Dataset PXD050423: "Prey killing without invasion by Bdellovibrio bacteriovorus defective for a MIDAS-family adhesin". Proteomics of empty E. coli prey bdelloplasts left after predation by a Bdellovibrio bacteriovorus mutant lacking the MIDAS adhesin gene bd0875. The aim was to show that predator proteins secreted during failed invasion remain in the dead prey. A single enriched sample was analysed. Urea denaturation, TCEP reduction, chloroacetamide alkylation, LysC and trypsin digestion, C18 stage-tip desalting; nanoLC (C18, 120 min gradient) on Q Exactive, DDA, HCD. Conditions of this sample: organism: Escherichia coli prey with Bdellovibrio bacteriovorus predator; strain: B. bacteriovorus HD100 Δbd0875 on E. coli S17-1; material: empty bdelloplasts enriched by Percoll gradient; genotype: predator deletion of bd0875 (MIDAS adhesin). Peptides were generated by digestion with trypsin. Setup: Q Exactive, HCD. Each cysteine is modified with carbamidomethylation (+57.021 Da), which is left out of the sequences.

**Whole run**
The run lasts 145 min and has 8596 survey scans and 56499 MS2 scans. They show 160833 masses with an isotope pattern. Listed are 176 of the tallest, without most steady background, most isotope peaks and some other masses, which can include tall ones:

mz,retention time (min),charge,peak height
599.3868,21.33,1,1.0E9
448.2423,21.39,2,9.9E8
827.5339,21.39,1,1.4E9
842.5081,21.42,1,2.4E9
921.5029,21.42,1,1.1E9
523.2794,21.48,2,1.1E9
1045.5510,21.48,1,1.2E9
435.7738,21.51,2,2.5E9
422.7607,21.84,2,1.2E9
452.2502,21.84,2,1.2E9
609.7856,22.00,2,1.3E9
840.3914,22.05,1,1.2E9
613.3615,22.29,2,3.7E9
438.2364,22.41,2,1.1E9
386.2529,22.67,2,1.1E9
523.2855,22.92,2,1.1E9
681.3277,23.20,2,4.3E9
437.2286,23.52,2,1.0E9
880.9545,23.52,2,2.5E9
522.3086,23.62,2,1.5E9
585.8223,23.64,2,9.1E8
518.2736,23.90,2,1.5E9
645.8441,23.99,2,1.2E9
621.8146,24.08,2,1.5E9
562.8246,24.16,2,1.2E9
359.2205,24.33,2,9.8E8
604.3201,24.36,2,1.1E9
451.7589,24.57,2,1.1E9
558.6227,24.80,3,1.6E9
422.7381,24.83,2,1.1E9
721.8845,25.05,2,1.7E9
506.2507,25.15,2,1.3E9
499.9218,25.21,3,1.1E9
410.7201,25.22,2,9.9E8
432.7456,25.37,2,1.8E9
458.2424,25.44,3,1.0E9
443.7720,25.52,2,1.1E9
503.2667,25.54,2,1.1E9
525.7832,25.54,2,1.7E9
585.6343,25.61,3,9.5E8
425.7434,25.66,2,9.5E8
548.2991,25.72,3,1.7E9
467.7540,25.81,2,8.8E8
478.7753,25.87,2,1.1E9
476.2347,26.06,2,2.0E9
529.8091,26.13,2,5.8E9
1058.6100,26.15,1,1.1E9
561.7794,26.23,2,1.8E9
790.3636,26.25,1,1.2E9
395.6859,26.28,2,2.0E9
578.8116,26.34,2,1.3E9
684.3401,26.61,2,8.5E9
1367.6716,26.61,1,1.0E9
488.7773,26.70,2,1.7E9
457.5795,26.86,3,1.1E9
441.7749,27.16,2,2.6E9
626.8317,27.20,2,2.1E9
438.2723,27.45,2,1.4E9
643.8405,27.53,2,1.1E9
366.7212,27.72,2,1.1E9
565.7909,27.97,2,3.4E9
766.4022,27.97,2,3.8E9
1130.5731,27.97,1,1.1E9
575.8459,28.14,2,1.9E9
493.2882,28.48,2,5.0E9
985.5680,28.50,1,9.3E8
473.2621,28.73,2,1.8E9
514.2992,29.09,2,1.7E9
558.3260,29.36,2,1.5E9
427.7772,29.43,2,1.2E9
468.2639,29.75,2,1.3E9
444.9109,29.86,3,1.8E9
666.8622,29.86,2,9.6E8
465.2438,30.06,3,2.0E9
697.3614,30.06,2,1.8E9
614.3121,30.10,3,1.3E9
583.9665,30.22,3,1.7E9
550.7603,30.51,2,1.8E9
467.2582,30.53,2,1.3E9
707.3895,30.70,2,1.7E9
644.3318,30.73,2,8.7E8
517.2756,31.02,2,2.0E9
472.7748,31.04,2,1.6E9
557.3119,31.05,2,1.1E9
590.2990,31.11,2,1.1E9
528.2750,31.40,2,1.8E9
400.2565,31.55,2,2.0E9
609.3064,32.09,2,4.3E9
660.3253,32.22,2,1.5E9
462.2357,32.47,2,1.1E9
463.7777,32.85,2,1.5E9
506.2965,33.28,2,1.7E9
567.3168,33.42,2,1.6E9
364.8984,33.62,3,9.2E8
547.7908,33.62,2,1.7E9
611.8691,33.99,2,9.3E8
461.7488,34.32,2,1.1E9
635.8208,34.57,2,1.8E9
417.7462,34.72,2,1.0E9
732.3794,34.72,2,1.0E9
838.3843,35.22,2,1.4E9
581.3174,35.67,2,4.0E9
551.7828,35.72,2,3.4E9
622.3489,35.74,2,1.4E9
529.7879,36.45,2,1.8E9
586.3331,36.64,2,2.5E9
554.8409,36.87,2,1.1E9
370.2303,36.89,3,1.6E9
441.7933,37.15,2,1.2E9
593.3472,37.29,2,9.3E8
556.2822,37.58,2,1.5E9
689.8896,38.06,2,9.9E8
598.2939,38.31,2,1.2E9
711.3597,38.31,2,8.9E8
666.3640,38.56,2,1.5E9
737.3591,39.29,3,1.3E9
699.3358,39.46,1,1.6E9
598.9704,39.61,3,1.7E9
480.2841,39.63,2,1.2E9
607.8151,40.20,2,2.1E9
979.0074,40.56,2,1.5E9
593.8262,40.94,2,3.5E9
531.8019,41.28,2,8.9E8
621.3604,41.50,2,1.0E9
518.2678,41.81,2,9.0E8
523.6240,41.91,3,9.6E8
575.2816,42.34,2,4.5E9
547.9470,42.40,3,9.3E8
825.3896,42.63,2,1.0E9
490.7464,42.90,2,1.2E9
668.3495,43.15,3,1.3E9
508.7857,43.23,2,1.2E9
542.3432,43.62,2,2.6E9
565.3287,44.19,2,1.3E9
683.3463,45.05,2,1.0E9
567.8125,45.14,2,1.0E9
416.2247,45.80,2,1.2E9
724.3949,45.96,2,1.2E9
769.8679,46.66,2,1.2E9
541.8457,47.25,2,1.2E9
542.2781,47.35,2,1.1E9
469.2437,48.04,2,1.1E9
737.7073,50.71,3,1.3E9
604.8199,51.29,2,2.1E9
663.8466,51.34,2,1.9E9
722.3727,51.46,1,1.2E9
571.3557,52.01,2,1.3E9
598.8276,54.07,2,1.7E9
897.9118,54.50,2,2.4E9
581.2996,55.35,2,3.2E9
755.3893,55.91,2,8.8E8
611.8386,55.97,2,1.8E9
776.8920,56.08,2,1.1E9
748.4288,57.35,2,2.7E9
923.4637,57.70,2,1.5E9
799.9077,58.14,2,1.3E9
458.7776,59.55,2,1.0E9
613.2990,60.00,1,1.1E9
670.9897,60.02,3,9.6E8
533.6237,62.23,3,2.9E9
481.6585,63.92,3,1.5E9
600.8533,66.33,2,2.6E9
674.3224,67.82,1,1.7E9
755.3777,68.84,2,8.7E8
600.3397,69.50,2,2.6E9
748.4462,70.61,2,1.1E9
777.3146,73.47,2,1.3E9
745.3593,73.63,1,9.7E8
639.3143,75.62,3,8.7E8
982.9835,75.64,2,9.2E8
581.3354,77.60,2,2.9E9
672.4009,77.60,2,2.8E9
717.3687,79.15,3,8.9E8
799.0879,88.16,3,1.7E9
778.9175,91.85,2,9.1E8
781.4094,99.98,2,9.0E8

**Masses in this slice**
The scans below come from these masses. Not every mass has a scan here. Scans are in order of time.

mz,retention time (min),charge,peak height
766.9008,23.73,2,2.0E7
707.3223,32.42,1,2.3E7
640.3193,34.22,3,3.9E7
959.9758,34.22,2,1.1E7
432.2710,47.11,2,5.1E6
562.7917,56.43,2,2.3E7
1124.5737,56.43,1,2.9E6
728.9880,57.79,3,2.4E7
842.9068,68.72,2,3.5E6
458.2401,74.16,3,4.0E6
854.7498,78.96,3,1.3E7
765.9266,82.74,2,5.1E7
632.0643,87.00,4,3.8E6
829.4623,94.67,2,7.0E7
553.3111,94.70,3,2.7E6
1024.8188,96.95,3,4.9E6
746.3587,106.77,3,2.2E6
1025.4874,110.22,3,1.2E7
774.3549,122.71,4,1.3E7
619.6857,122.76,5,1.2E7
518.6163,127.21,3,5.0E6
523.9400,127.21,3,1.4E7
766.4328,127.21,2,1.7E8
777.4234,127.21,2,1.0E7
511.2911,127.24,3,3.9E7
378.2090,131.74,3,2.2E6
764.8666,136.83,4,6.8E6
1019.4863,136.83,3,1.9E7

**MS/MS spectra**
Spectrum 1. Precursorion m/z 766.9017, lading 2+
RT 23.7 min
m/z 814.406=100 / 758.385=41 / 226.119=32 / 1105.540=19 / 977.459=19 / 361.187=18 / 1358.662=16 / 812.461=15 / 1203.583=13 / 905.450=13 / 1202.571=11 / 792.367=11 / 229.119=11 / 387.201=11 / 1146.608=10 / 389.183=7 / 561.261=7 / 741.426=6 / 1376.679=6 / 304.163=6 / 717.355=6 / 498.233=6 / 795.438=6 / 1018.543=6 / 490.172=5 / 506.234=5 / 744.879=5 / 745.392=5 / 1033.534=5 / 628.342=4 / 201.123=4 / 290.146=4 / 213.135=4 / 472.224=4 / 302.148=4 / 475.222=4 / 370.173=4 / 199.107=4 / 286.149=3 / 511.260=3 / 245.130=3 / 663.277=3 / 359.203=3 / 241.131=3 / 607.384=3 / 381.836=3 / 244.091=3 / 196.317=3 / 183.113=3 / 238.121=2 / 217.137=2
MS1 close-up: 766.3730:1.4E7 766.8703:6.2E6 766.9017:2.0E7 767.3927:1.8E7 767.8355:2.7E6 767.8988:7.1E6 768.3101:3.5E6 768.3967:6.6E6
Putative IDs:
1. RTEQILALTGCDR	90%
Fragment assignments: parent-NH3^2 (758.385); b12 (1358.662); b7 (812.461); y8 (905.450); y7 (792.367); b3 (387.201); y10 (1146.608); b6 (741.426); y12 (1376.679); b4-NH3 (498.233); b7-NH3 (795.438); y9 (1018.543); y4-NH3 (490.172); b5 (628.342); y2 (290.146); b3-NH3 (370.173); a3 (359.203); b2-NH3 (241.131)

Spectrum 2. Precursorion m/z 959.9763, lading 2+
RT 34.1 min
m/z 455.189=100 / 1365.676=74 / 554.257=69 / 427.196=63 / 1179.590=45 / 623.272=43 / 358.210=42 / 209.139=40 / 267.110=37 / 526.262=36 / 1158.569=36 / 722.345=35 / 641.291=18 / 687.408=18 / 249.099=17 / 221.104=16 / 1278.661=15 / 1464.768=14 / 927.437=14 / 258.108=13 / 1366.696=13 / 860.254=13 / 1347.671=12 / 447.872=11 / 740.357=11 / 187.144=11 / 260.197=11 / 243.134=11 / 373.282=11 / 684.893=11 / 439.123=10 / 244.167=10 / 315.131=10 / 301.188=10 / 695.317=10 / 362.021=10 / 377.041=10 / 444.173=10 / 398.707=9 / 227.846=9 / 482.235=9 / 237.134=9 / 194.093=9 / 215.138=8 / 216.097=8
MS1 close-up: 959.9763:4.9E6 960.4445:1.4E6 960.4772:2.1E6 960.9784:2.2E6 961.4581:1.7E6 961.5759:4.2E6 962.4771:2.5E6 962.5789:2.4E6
Putative IDs:
1. TSEHVSVSEFEGQEILK	90%
Fragment assignments: b4 (455.189); b5 (554.257); a4 (427.196); y10 (1179.590); HV-CO internal (209.139); EH internal (267.110); a5 (526.262); b7-H2O (722.345); b6 (641.291); y6 (687.408); EH-H2O internal (249.099); y11 (1278.661); y13 (1464.768); QE internal (258.108); y12-H2O (1347.671); b7 (740.357); y2 (260.197); EI internal (243.134); y3 (373.282); EGQ internal (315.131); EGQE internal (444.173); HV internal (237.134); EI-CO internal (215.138)

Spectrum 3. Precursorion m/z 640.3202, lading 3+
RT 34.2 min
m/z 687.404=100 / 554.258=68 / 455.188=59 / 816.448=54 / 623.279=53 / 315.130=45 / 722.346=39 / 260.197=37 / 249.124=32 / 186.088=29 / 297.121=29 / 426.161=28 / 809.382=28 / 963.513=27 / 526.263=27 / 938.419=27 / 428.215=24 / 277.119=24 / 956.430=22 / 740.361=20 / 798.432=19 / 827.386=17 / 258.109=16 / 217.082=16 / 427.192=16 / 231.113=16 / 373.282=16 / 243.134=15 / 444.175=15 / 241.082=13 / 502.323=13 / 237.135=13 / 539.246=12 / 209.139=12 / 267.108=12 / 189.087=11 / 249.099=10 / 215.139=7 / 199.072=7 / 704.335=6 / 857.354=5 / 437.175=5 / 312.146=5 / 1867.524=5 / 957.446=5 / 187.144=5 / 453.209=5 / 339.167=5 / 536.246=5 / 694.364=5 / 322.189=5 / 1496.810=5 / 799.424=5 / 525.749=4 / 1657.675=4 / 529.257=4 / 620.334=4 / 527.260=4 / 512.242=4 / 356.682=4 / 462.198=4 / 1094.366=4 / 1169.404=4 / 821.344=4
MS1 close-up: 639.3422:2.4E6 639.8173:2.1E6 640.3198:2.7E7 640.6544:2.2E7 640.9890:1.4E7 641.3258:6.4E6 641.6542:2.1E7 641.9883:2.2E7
The same neutral mass as scan 2, at another charge and at about the same time. Shared peaks include that scan's b4, b5, b7, y2, y3 and y6.
Putative IDs:
1. TSEHVSVSEFEGQEILK	99%
Fragment assignments: y6 (687.404); b5 (554.258); b4 (455.188); y7 (816.448); b6-H2O (623.279); EGQ internal (315.130); b7-H2O (722.346); y2 (260.197); EF-CO internal (249.124); GQ internal (186.088); EGQ-H2O internal (297.121); b8-H2O (809.382); y8 (963.513); a5 (526.263); b9-H2O (938.419); GQEI internal (428.215); EF internal (277.119); b9 (956.430); b7 (740.361); y7-H2O (798.432); b8 (827.386); QE internal (258.109); SE internal (217.082); a4 (427.192); y3 (373.282); EI internal (243.134); EGQE internal (444.175); y4 (502.323); HV internal (237.135); HV-CO internal (209.139); EH internal (267.108); b2 (189.087); EH-H2O internal (249.099); EI-CO internal (215.139); SE-H2O internal (199.072); b4-H2O (437.175); b6-H2O^2 (312.146); y3^2 (187.144); SEHV internal (453.209); b5-H2O (536.246); y7-NH3 (799.424); FEGQ internal (462.198)

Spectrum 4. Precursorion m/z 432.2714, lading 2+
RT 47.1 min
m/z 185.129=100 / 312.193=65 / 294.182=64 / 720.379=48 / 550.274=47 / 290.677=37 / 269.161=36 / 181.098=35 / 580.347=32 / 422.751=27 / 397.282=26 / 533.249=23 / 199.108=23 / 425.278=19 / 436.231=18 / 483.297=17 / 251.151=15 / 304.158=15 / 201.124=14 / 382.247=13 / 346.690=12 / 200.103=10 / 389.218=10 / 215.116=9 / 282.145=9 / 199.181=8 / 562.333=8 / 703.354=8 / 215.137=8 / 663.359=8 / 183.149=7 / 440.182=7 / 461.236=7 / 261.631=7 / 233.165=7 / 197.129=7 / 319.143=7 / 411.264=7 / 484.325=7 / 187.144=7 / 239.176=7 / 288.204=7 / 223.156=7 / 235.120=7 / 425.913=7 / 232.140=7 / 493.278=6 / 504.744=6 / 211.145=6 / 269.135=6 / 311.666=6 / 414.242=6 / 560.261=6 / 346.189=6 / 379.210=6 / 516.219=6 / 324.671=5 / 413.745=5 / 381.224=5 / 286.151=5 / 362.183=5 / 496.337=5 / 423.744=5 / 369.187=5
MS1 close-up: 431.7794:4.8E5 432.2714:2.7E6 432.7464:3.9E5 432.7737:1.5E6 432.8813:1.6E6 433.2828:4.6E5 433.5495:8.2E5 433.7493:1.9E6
Putative IDs:
1. LAVPTLIH	99%
Fragment assignments: b2 (185.129); PTL internal (312.193); PTL-H2O internal (294.182); y5^2 (290.677); y2 (269.161); y5 (580.347); PTLI internal (425.278); y4 (483.297); y2-H2O (251.151); y3 (382.247); y5-H2O (562.333); VPTL internal (411.264)

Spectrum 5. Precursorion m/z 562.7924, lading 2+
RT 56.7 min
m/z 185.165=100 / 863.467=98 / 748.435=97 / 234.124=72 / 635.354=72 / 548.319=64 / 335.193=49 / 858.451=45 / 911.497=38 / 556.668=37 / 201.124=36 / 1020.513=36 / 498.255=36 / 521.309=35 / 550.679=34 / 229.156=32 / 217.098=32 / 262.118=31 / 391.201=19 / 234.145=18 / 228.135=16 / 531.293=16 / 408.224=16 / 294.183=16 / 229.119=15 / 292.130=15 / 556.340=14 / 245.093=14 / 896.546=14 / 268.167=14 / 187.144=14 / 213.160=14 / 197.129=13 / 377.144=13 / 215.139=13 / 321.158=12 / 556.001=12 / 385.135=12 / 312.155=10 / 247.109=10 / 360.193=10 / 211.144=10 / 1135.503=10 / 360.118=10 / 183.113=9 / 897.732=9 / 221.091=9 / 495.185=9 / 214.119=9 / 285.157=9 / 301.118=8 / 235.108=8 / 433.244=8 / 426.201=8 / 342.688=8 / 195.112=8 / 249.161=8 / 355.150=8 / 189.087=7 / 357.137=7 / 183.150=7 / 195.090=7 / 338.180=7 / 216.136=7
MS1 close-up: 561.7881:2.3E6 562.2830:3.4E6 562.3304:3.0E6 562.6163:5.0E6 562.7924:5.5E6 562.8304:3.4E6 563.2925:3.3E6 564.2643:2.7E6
Putative IDs:
1. NFDLSPLYR	99%
Fragment assignments: y7 (863.467); y6 (748.435); a2 (234.124); y5 (635.354); y4 (548.319); b2 (262.118); y4-NH3 (531.293); b2-NH3 (245.093); b3 (377.144); y2-NH3 (321.158); b3-NH3 (360.118); y2 (338.180)

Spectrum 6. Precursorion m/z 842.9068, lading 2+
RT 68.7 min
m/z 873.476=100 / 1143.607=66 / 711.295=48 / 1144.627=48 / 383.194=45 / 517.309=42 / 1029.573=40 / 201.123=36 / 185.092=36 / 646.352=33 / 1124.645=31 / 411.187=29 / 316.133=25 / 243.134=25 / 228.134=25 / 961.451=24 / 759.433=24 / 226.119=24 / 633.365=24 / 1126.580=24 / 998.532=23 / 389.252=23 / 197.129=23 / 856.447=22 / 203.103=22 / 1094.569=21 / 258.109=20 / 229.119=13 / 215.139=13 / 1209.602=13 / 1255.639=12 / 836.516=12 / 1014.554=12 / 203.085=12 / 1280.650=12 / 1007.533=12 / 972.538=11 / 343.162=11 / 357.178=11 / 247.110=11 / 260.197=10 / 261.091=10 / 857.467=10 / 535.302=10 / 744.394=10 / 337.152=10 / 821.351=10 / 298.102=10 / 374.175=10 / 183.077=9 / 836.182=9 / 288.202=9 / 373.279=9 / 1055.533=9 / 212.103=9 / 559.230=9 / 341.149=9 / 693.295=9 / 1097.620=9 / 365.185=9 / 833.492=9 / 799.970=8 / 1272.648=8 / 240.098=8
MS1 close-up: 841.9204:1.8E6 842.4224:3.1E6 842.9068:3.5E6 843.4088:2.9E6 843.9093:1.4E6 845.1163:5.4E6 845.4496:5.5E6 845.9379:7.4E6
Putative IDs:
1. TTMAADSSSTVMELLK	90%
Fragment assignments: b2-H2O (185.092); b3-H2O (316.133); y5 (633.365); b2 (203.103); y10 (1094.569); y11 (1209.602); y12 (1280.650); y9 (1007.533); y2 (260.197); y3 (373.279); y7 (833.492)

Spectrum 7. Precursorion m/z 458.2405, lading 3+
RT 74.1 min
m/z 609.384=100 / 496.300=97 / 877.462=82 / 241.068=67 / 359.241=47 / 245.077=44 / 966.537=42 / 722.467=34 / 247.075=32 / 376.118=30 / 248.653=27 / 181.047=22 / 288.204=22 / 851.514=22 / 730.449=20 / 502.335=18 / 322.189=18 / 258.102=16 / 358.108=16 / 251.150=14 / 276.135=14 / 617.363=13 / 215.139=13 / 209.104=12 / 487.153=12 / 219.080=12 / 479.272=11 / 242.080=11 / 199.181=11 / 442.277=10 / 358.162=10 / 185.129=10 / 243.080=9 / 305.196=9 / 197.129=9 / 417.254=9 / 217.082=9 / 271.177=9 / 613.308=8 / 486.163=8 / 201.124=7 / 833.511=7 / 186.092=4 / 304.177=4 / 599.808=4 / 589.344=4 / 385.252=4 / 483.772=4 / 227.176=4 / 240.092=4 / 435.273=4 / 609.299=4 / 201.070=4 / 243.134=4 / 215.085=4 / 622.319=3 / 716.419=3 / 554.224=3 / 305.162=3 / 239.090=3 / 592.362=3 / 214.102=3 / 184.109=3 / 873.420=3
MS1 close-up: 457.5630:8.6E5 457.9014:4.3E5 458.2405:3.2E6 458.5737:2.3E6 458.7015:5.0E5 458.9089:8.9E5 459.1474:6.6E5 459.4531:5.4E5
Putative IDs:
1. FQMDEILHALR	99%
Fragment assignments: y5 (609.384); y4 (496.300); y3 (359.241); DE internal (245.077); y8 (966.537); y6 (722.467); MD internal (247.075); MDE internal (376.118); y4^2 (248.653); y2 (288.204); y7 (851.514); LHA internal (322.189); MDE-H2O internal (358.108); LH internal (251.150); b2 (276.135); EI-CO internal (215.139); HA internal (209.104); MD-CO internal (219.080); y4-NH3 (479.272); IL-CO internal (199.181); DEI internal (358.162); AL internal (185.129); y5^2 (305.196); y7-H2O^2 (417.254); DE-CO internal (217.082); y2-NH3 (271.177); y8^2 (483.772); IL internal (227.176); ILHA internal (435.273); EI internal (243.134); y5-NH3 (592.362)

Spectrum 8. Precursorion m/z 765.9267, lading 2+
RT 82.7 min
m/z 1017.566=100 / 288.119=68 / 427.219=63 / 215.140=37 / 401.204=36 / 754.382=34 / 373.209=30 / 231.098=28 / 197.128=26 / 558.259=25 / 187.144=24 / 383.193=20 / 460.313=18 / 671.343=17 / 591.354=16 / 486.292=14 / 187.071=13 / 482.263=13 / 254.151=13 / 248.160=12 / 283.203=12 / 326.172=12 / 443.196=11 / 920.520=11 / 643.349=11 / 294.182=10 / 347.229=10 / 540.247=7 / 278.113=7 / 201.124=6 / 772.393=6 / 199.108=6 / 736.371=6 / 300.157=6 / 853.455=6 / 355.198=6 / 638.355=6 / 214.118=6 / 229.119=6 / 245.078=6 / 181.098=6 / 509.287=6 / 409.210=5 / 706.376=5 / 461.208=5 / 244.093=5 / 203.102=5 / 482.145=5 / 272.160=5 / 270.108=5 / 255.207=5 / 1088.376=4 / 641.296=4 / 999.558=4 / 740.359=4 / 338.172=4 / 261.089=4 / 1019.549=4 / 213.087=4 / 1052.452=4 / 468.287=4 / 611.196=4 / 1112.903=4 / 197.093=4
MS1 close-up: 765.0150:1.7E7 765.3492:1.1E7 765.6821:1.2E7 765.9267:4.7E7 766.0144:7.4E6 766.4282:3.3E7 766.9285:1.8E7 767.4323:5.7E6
Putative IDs:
1. ITEGIPTLDMLTVK	98%
Fragment assignments: y9 (1017.566); TEG internal (288.119); PTLD internal (427.219); b2 (215.140); b4 (401.204); a4 (373.209); b2-H2O (197.128); PTLDM internal (558.259); a2 (187.144); b4-H2O (383.193); y4 (460.313); PTLDML internal (671.343); y5 (591.354); b3-H2O (326.172); y8 (920.520); y3 (347.229); EGI internal (300.157); y9^2 (509.287); y6 (706.376); TLDM internal (461.208); TEG-H2O internal (270.108); y9-H2O (999.558)

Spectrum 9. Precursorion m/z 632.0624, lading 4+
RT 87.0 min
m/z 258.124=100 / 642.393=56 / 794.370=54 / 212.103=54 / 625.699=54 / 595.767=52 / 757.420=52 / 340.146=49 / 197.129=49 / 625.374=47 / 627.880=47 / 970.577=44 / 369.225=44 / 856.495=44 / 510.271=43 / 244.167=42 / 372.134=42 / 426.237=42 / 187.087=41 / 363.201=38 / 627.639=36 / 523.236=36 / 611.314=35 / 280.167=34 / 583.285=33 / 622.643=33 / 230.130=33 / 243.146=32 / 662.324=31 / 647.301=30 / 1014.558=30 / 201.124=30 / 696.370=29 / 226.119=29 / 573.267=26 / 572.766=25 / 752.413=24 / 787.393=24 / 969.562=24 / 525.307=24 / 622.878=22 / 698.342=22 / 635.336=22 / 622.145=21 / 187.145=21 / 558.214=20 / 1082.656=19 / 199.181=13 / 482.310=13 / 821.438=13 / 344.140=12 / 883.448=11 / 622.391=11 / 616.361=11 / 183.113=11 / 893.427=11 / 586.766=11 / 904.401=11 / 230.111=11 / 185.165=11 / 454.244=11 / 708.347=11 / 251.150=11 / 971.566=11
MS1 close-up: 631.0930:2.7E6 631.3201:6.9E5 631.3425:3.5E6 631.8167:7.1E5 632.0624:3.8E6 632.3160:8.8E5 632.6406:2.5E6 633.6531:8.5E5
Putative IDs:
1. AMHISLVLYAEHEFNASTFTSR at M+1	80%
2. AMHISLVLYAEHEFN(+0.98)ASTFTSR	5%
Fragment assignments, taking the likeliest candidate: b3 (340.146); y4 (510.271); y3 (363.201); y5 (611.314); y17^3 (662.324); b7 (752.413); y6 (698.342); b6-H2O (635.336)

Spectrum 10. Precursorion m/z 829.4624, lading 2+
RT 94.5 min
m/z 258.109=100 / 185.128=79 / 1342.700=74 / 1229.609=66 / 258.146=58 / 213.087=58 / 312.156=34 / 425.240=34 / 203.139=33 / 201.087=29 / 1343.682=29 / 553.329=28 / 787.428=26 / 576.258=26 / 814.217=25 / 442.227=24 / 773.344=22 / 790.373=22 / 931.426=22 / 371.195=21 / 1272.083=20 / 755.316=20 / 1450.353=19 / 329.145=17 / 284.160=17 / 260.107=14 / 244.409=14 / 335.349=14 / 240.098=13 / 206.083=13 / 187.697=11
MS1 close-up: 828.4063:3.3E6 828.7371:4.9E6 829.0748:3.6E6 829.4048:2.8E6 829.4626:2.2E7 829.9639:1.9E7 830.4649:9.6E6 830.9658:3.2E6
Putative IDs:
1. GAELANSFKPDVIIAL	90%
Fragment assignments: b3 (258.109); y2-H2O (185.128); b13 (1342.700); b12 (1229.609); PDV internal (312.156); PDVI internal (425.240); y2 (203.139); b5 (442.227); b8-NH3 (773.344); b8 (790.373); b4 (371.195); b3-H2O (240.098)

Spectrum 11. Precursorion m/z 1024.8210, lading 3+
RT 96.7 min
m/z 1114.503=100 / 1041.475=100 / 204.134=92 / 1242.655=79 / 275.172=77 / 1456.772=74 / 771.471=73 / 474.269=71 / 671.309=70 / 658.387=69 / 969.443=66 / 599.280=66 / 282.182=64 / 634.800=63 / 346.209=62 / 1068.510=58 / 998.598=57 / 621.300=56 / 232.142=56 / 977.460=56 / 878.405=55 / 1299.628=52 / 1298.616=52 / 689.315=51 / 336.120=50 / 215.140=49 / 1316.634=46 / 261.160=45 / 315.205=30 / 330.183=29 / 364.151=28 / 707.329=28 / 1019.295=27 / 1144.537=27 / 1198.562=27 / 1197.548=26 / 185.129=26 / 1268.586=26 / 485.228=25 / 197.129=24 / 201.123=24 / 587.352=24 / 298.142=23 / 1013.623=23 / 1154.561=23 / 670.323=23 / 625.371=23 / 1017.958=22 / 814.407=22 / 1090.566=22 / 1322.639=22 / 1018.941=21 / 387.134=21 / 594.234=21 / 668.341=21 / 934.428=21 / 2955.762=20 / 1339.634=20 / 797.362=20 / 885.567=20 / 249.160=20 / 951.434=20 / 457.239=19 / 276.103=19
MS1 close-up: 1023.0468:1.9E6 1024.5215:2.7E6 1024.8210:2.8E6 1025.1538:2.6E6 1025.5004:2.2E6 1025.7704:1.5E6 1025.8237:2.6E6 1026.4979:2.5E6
Putative IDs:
1. ISFPAEFHSQTAVEAAMTLYEQM(+15.99)QAAGK	90%
Fragment assignments: y9 (1041.475); y2 (204.134); y3 (275.172); y5 (474.269); y4 (346.209); y6 (621.300); y8 (878.405); b12-H2O 13C (1299.628); b12-H2O (1298.616); b12 (1316.634); b3-H2O (330.183); b10 (1144.537); b2 (201.123); PAE internal (298.142); y10 (1154.561); y8-CH4SO (814.407); y12-CH4SO (1322.639); b18-NH3^2 (951.434); y5-NH3 (457.239)

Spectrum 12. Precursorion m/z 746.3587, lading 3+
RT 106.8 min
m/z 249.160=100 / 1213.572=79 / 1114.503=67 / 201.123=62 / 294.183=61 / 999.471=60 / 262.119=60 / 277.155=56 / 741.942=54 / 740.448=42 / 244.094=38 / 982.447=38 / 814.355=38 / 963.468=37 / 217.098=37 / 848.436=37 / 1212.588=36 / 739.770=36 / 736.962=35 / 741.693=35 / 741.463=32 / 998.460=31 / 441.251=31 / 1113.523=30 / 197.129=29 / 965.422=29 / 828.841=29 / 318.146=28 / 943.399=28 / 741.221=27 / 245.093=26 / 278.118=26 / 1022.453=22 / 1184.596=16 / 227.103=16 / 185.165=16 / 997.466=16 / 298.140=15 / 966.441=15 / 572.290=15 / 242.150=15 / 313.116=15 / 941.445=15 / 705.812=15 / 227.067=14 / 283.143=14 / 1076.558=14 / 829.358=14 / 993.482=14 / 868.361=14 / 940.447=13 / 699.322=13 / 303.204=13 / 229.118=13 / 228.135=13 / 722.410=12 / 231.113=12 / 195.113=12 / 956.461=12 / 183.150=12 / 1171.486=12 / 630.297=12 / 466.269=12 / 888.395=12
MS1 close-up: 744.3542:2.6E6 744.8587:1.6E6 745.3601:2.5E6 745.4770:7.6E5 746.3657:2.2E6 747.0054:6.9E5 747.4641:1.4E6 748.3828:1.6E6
Putative IDs:
1. SIQDSLYTDHIDYLMFFK at M+1	85%
2. none of these	15%
Fragment assignments: b2 (201.123); y2 (294.183); y2-NH3 (277.155); y7 (963.468); y6 (848.436); y3 (441.251); y4 (572.290); y8 (1076.558)

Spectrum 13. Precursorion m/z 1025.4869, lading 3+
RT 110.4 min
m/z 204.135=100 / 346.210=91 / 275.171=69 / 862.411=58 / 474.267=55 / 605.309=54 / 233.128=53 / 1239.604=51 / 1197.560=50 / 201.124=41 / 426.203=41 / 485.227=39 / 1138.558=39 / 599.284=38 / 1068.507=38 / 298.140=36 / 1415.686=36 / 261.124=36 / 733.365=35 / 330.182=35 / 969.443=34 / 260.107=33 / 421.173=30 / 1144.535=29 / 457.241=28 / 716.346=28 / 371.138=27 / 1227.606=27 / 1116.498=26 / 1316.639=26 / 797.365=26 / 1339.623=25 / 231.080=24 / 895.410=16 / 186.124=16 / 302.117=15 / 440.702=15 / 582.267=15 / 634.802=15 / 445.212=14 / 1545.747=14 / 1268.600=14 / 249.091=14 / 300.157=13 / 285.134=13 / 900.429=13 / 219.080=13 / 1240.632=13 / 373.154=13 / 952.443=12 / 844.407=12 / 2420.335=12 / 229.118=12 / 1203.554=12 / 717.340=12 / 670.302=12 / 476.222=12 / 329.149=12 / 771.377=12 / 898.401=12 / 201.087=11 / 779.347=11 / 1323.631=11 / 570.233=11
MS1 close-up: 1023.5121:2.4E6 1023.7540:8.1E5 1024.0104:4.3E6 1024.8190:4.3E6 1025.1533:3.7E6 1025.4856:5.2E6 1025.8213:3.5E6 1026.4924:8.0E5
Putative IDs:
1. ISFPAEFHSQTAVEAAM(+15.99)TLYEQMQAAGK at M+2	90%
Fragment assignments: y2 (204.135); y4 (346.210); y3 (275.171); y8 (862.411); y5 (474.267); y6 (605.309); y11 (1239.604); b2 (201.124); y10 (1138.558); PAE internal (298.140); b13 (1415.686); y7 (733.365); b3-H2O (330.182); QM internal (260.107); YEQ internal (421.173); b10 (1144.535); y5-NH3 (457.241); y7-NH3 (716.346); b12 (1316.639); M(+15.99)T-H2O internal (231.080); y2-H2O (186.124); PAEFH internal (582.267); FPAE internal (445.212); M(+15.99)T internal (249.091); AVE internal (300.157); FH internal (285.134); AM(+15.99) internal (219.080); y8-H2O (844.407); VE internal (229.118); AE internal (201.087)

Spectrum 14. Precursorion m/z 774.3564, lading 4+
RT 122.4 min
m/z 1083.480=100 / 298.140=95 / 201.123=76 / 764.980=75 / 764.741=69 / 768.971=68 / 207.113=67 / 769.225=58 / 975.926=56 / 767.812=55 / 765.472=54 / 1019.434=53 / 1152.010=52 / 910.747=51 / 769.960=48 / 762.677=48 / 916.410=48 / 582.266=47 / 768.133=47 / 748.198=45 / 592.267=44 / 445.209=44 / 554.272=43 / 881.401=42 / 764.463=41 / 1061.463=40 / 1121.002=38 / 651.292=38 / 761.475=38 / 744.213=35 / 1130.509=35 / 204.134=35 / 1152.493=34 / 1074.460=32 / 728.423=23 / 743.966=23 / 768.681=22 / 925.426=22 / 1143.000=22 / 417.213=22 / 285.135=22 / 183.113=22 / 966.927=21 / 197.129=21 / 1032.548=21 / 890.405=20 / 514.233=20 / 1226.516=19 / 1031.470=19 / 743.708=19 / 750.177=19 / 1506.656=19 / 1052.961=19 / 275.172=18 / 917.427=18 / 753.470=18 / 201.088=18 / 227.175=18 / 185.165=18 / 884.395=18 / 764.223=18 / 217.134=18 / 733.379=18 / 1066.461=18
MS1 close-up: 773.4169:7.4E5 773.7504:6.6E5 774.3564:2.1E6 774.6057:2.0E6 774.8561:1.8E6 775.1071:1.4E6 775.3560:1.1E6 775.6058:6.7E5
Putative IDs:
1. ISFPAEFHSQTAVEAAMTLYEQMQAAGK + a calcium ion in place of two protons (+37.947 Da) (site open)	40%
2. none of these	60%
Fragment assignments: y20^2 (1083.480); PAE internal (298.140); b2 (201.123); y18^2 (975.926); y21^2 (1152.010); y25^3 (916.410); PAEFH internal (582.266); FPAE internal (445.209); y2 (204.134); y21-H2O^2 (1143.000); b2-H2O (183.113); y18-H2O^2 (966.927); y3 (275.172)

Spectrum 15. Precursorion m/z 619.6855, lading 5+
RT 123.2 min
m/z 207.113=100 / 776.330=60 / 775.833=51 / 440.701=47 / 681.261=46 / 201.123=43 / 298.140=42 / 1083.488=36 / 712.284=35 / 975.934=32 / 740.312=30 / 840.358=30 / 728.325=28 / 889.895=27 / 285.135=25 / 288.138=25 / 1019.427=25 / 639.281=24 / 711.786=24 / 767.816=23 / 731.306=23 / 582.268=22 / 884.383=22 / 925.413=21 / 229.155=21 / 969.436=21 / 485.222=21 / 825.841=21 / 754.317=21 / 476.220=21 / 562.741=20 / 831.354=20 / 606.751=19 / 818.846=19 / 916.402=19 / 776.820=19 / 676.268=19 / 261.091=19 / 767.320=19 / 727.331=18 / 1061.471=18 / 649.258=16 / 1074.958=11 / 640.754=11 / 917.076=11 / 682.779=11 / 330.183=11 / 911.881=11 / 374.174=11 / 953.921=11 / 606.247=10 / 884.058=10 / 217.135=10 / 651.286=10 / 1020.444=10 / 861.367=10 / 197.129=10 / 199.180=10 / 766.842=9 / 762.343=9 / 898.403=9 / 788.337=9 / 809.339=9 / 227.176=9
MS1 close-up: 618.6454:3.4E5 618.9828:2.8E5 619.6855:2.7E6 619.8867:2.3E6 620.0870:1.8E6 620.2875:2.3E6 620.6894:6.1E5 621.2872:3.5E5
Putative IDs:
1. ISFPAEFHSQTAVEAAMTLYEQMQAAGK, carrying a calcium ion in place of two protons (+37.947 Da) at an undetermined site	40%
2. none of these	60%
Fragment assignments: y14^2 13C (776.330); y14^2 (775.833); b2 (201.123); PAE internal (298.140); y20^2 (1083.488); y18^2 (975.934); y13^2 (740.312); y15^2 (840.358); y16^2 (889.895); y11^2 (639.281); y14-NH3^2 13C (767.816); y13-H2O^2 (731.306); PAEFH internal (582.268); y17^2 (925.413); y15-H2O^2 (831.354); y25^3 (916.402); y14-NH3^2 (767.320); y20-NH3^2 (1074.958); b3-H2O (330.183); y24^3 (884.058); y14-H2O^2 (766.842)

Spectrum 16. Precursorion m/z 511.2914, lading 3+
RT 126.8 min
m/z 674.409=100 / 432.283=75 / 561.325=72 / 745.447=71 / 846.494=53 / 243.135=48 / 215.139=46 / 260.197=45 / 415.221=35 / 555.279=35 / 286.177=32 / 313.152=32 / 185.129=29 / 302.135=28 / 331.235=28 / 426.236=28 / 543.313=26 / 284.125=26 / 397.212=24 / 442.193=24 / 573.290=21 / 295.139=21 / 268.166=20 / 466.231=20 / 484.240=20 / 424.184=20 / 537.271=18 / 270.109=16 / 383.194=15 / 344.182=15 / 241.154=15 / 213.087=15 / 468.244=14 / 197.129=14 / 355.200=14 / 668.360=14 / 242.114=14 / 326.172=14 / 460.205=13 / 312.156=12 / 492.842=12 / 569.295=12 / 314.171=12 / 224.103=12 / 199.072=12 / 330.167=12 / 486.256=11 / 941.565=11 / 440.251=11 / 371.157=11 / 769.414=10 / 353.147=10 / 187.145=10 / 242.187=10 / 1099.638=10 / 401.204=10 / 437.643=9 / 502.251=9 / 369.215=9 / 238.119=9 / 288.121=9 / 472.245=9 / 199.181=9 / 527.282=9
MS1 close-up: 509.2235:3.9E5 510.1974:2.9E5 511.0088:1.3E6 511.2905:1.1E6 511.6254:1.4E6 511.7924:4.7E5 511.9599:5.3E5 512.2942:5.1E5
Putative IDs:
1. TAIESALTALETALK	98%
Fragment assignments: y6 (674.409); y4 (432.283); y5 (561.325); y7 (745.447); y8 (846.494); IE internal (243.135); LT internal (215.139); y2 (260.197); b4 (415.221); b6-H2O (555.279); b3 (286.177); AI internal (185.129); ETA internal (302.135); y3 (331.235); y5-H2O (543.313); ETA-H2O internal (284.125); b4-H2O (397.212); b6 (573.290); b3-H2O (268.166); b5-H2O (484.240); ESA-H2O internal (270.109); LET internal (344.182); LT-H2O internal (197.129); b7-H2O (668.360); LET-H2O internal (326.172); IES-H2O internal (312.156); AIE internal (314.171); IES internal (330.167); y9-H2O (941.565); b8-H2O (769.414); LT-CO internal (187.145); y2-H2O (242.187); y11-H2O (1099.638); AIES internal (401.204); b5 (502.251); ESA internal (288.121)

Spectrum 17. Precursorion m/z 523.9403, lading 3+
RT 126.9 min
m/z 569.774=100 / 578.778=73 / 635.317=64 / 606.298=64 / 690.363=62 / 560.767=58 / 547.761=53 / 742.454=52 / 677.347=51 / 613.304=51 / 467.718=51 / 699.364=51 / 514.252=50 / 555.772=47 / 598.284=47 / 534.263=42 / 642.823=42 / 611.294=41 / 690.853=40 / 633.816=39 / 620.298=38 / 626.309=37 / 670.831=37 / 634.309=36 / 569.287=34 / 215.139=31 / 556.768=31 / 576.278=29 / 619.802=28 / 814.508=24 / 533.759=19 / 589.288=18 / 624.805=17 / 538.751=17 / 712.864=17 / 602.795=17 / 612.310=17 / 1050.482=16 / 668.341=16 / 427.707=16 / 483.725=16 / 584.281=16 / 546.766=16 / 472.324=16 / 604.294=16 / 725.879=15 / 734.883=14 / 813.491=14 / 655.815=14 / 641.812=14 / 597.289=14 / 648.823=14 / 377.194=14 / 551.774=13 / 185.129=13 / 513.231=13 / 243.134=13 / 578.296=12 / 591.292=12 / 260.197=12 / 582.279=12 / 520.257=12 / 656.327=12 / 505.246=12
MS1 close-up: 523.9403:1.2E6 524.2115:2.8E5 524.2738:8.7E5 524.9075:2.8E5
Putative IDs:
1. TAIESALTALETALK plus a calcium ion in place of two protons (+37.947 Da), site not determined	35%
2. none of these	65%
Fragment assignments: y13-H2O^2 (690.363); y13^2 (699.364); y12^2 (642.823); y13-NH3^2 (690.853); y12-H2O^2 (633.816); y12-NH3^2 (634.309); y14-H2O^2 (725.879); y14^2 (734.883); y11^2 (578.296); y2 (260.197)

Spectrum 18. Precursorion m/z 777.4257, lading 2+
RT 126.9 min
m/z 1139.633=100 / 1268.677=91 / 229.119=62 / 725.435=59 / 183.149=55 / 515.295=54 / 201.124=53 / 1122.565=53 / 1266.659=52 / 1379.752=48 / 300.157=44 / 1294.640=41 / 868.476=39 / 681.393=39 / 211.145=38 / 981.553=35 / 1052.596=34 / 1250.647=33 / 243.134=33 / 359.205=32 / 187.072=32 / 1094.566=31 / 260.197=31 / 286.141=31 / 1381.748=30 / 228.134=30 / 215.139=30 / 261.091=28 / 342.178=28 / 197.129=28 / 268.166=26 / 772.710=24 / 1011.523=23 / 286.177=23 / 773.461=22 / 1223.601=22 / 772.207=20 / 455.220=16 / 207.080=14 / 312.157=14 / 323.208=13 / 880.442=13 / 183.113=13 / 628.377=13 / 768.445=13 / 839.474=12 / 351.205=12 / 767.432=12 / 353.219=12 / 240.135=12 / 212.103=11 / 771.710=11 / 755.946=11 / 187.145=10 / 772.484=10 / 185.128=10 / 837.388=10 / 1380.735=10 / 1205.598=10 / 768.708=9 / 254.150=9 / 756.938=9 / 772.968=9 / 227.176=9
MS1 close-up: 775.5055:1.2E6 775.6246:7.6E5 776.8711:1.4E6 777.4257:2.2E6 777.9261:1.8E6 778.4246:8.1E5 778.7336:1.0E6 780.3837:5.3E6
Relative to scan 16, the neutral mass is about 21.98 Da heavier. Shared peaks include that scan's b3 and y2. Moved by the same mass: scan 16's y7 to 767.432, y8 to 868.476.
Putative IDs:
1. TAIESALTALETALK plus a sodium ion in place of a proton (+21.982 Da), site not determined	90%
Fragment assignments: y11 (1139.633); y12 (1268.677); b11 (1122.565); a13 (1266.659); b13 (1294.640); y8 (868.476); y9 (981.553); y10 (1052.596); y12-H2O (1250.647); a11 (1094.566); y2 (260.197); y13 (1381.748); b3-H2O (268.166); b3 (286.177); b12 (1223.601); y7 (767.432); b12-H2O (1205.598)

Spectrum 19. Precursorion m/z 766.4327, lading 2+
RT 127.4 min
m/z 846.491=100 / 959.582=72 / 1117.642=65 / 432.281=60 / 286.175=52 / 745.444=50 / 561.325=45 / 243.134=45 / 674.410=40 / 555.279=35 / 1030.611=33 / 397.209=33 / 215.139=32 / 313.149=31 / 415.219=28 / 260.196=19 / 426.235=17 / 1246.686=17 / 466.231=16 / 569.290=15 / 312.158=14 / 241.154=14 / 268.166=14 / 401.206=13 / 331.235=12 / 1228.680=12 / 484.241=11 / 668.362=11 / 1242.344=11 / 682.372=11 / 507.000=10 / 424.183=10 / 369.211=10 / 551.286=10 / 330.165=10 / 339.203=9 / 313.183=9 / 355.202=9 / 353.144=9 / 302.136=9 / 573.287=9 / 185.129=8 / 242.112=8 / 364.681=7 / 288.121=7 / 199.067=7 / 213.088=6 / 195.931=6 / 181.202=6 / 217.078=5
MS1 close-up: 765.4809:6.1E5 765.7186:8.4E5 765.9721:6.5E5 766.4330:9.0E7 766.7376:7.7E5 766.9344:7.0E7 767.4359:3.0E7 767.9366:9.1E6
Same neutral mass as scan 16, at another charge. Recurring here: that scan's b6, y2, y3, y4, y5, y6, y7 and y8.
Putative IDs:
1. TAIESALTALETALK	99%
Fragment assignments: y8 (846.491); y9 (959.582); y11 (1117.642); y4 (432.281); b3 (286.175); y7 (745.444); y5 (561.325); IE internal (243.134); y6 (674.410); b6-H2O (555.279); y10 (1030.611); b4-H2O (397.209); LT internal (215.139); b4 (415.219); y2 (260.196); y12 (1246.686); b3-H2O (268.166); y3 (331.235); y12-H2O (1228.680); b5-H2O (484.241); b7-H2O (668.362); IES internal (330.165); ETA internal (302.136); b6 (573.287); AI internal (185.129); ESA internal (288.121)

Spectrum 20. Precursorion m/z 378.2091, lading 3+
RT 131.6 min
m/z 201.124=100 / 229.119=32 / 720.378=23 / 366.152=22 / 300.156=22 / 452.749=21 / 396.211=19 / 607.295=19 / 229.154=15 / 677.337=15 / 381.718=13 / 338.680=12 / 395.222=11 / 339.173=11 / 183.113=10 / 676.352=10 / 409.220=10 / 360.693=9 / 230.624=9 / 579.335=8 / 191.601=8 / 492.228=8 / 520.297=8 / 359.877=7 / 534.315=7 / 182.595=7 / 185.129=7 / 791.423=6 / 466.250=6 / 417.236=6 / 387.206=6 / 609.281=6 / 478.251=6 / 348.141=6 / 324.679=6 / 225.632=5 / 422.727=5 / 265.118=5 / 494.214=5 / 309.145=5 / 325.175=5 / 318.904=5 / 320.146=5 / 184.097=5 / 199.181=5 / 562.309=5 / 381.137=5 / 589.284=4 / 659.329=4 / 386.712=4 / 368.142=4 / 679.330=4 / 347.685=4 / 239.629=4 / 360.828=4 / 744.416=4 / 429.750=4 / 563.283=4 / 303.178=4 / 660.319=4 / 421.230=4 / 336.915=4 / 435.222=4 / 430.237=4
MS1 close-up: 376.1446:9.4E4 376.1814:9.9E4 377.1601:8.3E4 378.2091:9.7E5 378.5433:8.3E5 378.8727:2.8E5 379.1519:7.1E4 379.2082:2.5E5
Putative IDs: unidentified

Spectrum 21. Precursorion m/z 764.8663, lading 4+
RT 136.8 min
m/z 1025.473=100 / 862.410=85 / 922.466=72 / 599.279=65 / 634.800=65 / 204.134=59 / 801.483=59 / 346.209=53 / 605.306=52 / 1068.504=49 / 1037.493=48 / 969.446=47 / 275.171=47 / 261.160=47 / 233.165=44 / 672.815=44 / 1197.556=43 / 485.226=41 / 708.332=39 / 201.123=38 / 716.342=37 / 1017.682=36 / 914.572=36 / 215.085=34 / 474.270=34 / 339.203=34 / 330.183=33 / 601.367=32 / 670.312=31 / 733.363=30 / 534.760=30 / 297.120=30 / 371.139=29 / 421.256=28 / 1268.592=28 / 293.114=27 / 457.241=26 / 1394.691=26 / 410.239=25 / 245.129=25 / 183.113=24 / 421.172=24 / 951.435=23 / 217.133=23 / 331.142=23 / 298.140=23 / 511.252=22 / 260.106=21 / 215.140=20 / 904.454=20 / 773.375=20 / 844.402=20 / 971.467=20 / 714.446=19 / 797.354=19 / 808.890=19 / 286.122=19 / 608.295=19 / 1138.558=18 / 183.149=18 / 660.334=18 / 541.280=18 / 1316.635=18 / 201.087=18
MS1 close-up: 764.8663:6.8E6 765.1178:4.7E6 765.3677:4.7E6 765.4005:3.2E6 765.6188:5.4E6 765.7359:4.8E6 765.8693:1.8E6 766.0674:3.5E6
Compared with scan 11, this peptide measures about 16.01 Da lighter. Recurring here: scan 11's b2, b12, y2, y3, y4 and y5. Shifted by that mass: scan 11's y6 to 605.306, y8 to 862.410, y9 to 1025.473, y10 to 1138.558.
Putative IDs:
1. ISFPAEFHSQTAVEAAMTLYEQMQAAGK	90%
Fragment assignments: y9 (1025.473); y8 (862.410); y2 (204.134); y4 (346.209); y6 (605.306); y3 (275.171); y22-H2O^2 (1197.556); b2 (201.123); y7-NH3 (716.342); y5 (474.270); b3-H2O (330.183); y7 (733.363); y5-NH3 (457.241); b2-H2O (183.113); YEQ internal (421.172); b18-NH3^2 (951.435); MQA internal (331.142); PAE internal (298.140); y8-H2O (844.402); y10 (1138.558); b12 (1316.635)

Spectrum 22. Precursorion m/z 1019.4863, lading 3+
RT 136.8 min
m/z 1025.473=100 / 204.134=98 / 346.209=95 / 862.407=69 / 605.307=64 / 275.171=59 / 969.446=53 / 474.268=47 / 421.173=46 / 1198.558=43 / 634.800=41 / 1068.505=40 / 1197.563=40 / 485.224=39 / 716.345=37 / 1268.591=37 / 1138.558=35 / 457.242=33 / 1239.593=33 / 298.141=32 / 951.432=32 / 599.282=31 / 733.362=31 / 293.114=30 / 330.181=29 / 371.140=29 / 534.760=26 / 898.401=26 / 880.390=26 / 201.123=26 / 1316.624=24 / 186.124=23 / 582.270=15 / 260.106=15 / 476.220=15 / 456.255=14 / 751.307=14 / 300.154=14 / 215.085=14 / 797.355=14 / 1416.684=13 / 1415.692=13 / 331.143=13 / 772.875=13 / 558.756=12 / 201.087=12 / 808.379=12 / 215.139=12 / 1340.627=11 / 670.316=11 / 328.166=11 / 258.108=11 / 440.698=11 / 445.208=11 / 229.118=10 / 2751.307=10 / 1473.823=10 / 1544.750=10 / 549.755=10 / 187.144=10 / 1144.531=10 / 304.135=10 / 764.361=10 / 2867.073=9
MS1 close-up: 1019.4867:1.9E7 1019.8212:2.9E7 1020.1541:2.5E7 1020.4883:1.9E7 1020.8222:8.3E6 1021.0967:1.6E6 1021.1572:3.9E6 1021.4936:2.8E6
Same neutral mass as scan 21, at another charge and at about the same time. Recurring here: scan 21's y3, y4, y5, y6, y7, y8, y9 and y10.
Putative IDs:
1. ISFPAEFHSQTAVEAAMTLYEQMQAAGK	99%
Fragment assignments: y9 (1025.473); y2 (204.134); y4 (346.209); y8 (862.407); y6 (605.307); y3 (275.171); y5 (474.268); YEQ internal (421.173); y22-H2O^2 (1197.563); y7-NH3 (716.345); y10 (1138.558); y5-NH3 (457.242); y11 (1239.593); PAE internal (298.141); b18-NH3^2 (951.432); y7 (733.362); YE internal (293.114); b3-H2O (330.181); b2 (201.123); b12 (1316.624); y2-H2O (186.124); PAEFH internal (582.270); QM internal (260.106); AVE internal (300.154); b13 13C (1416.684); b13 (1415.692); MQA internal (331.143); b14^2 (772.875); AE internal (201.087); b15^2 (808.379); TL internal (215.139); EQ internal (258.108); FPAE internal (445.208); VE internal (229.118); b14 (1544.750); TL-CO internal (187.144); b10 (1144.531); AMT internal (304.135); b14-NH3^2 (764.361)

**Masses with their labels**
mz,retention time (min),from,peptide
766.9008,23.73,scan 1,RTEQILALTGCDR
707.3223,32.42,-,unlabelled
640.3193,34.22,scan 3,TSEHVSVSEFEGQEILK
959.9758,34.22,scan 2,TSEHVSVSEFEGQEILK
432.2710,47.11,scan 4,LAVPTLIH
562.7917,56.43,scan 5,NFDLSPLYR
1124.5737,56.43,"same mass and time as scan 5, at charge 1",NFDLSPLYR
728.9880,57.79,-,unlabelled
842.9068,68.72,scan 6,TTMAADSSSTVMELLK
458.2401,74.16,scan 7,FQMDEILHALR
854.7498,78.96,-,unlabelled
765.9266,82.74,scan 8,ITEGIPTLDMLTVK
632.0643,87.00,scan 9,AMHISLVLYAEHEFNASTFTSR at M+1 (uncertain)
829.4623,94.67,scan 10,GAELANSFKPDVIIAL
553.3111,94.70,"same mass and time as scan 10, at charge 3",GAELANSFKPDVIIAL
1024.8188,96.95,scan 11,ISFPAEFHSQTAVEAAMTLYEQM(+15.99)QAAGK
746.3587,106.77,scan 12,SIQDSLYTDHIDYLMFFK at M+1
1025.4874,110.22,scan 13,ISFPAEFHSQTAVEAAM(+15.99)TLYEQMQAAGK at M+2
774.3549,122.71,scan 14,ISFPAEFHSQTAVEAAMTLYEQMQAAGK with a calcium ion in place of two protons (+37.947 Da) (unlocalised) (only a guess)
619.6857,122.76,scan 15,"ISFPAEFHSQTAVEAAMTLYEQMQAAGK and a calcium ion in place of two protons (+37.947 Da), position not fixed by the fragments (only a guess)"
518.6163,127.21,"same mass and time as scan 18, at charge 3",TAIESALTALETALK + a sodium ion in place of a proton (+21.982 Da) (site open)
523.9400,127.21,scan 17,TAIESALTALETALK with a calcium ion in place of two protons (+37.947 Da) (unlocalised) (only a guess)
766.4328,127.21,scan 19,TAIESALTALETALK
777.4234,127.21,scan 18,TAIESALTALETALK + a sodium ion in place of a proton (+21.982 Da) (site open)
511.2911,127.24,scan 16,TAIESALTALETALK
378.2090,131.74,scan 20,unlabelled
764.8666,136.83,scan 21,ISFPAEFHSQTAVEAAMTLYEQMQAAGK
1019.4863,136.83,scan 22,ISFPAEFHSQTAVEAAMTLYEQMQAAGK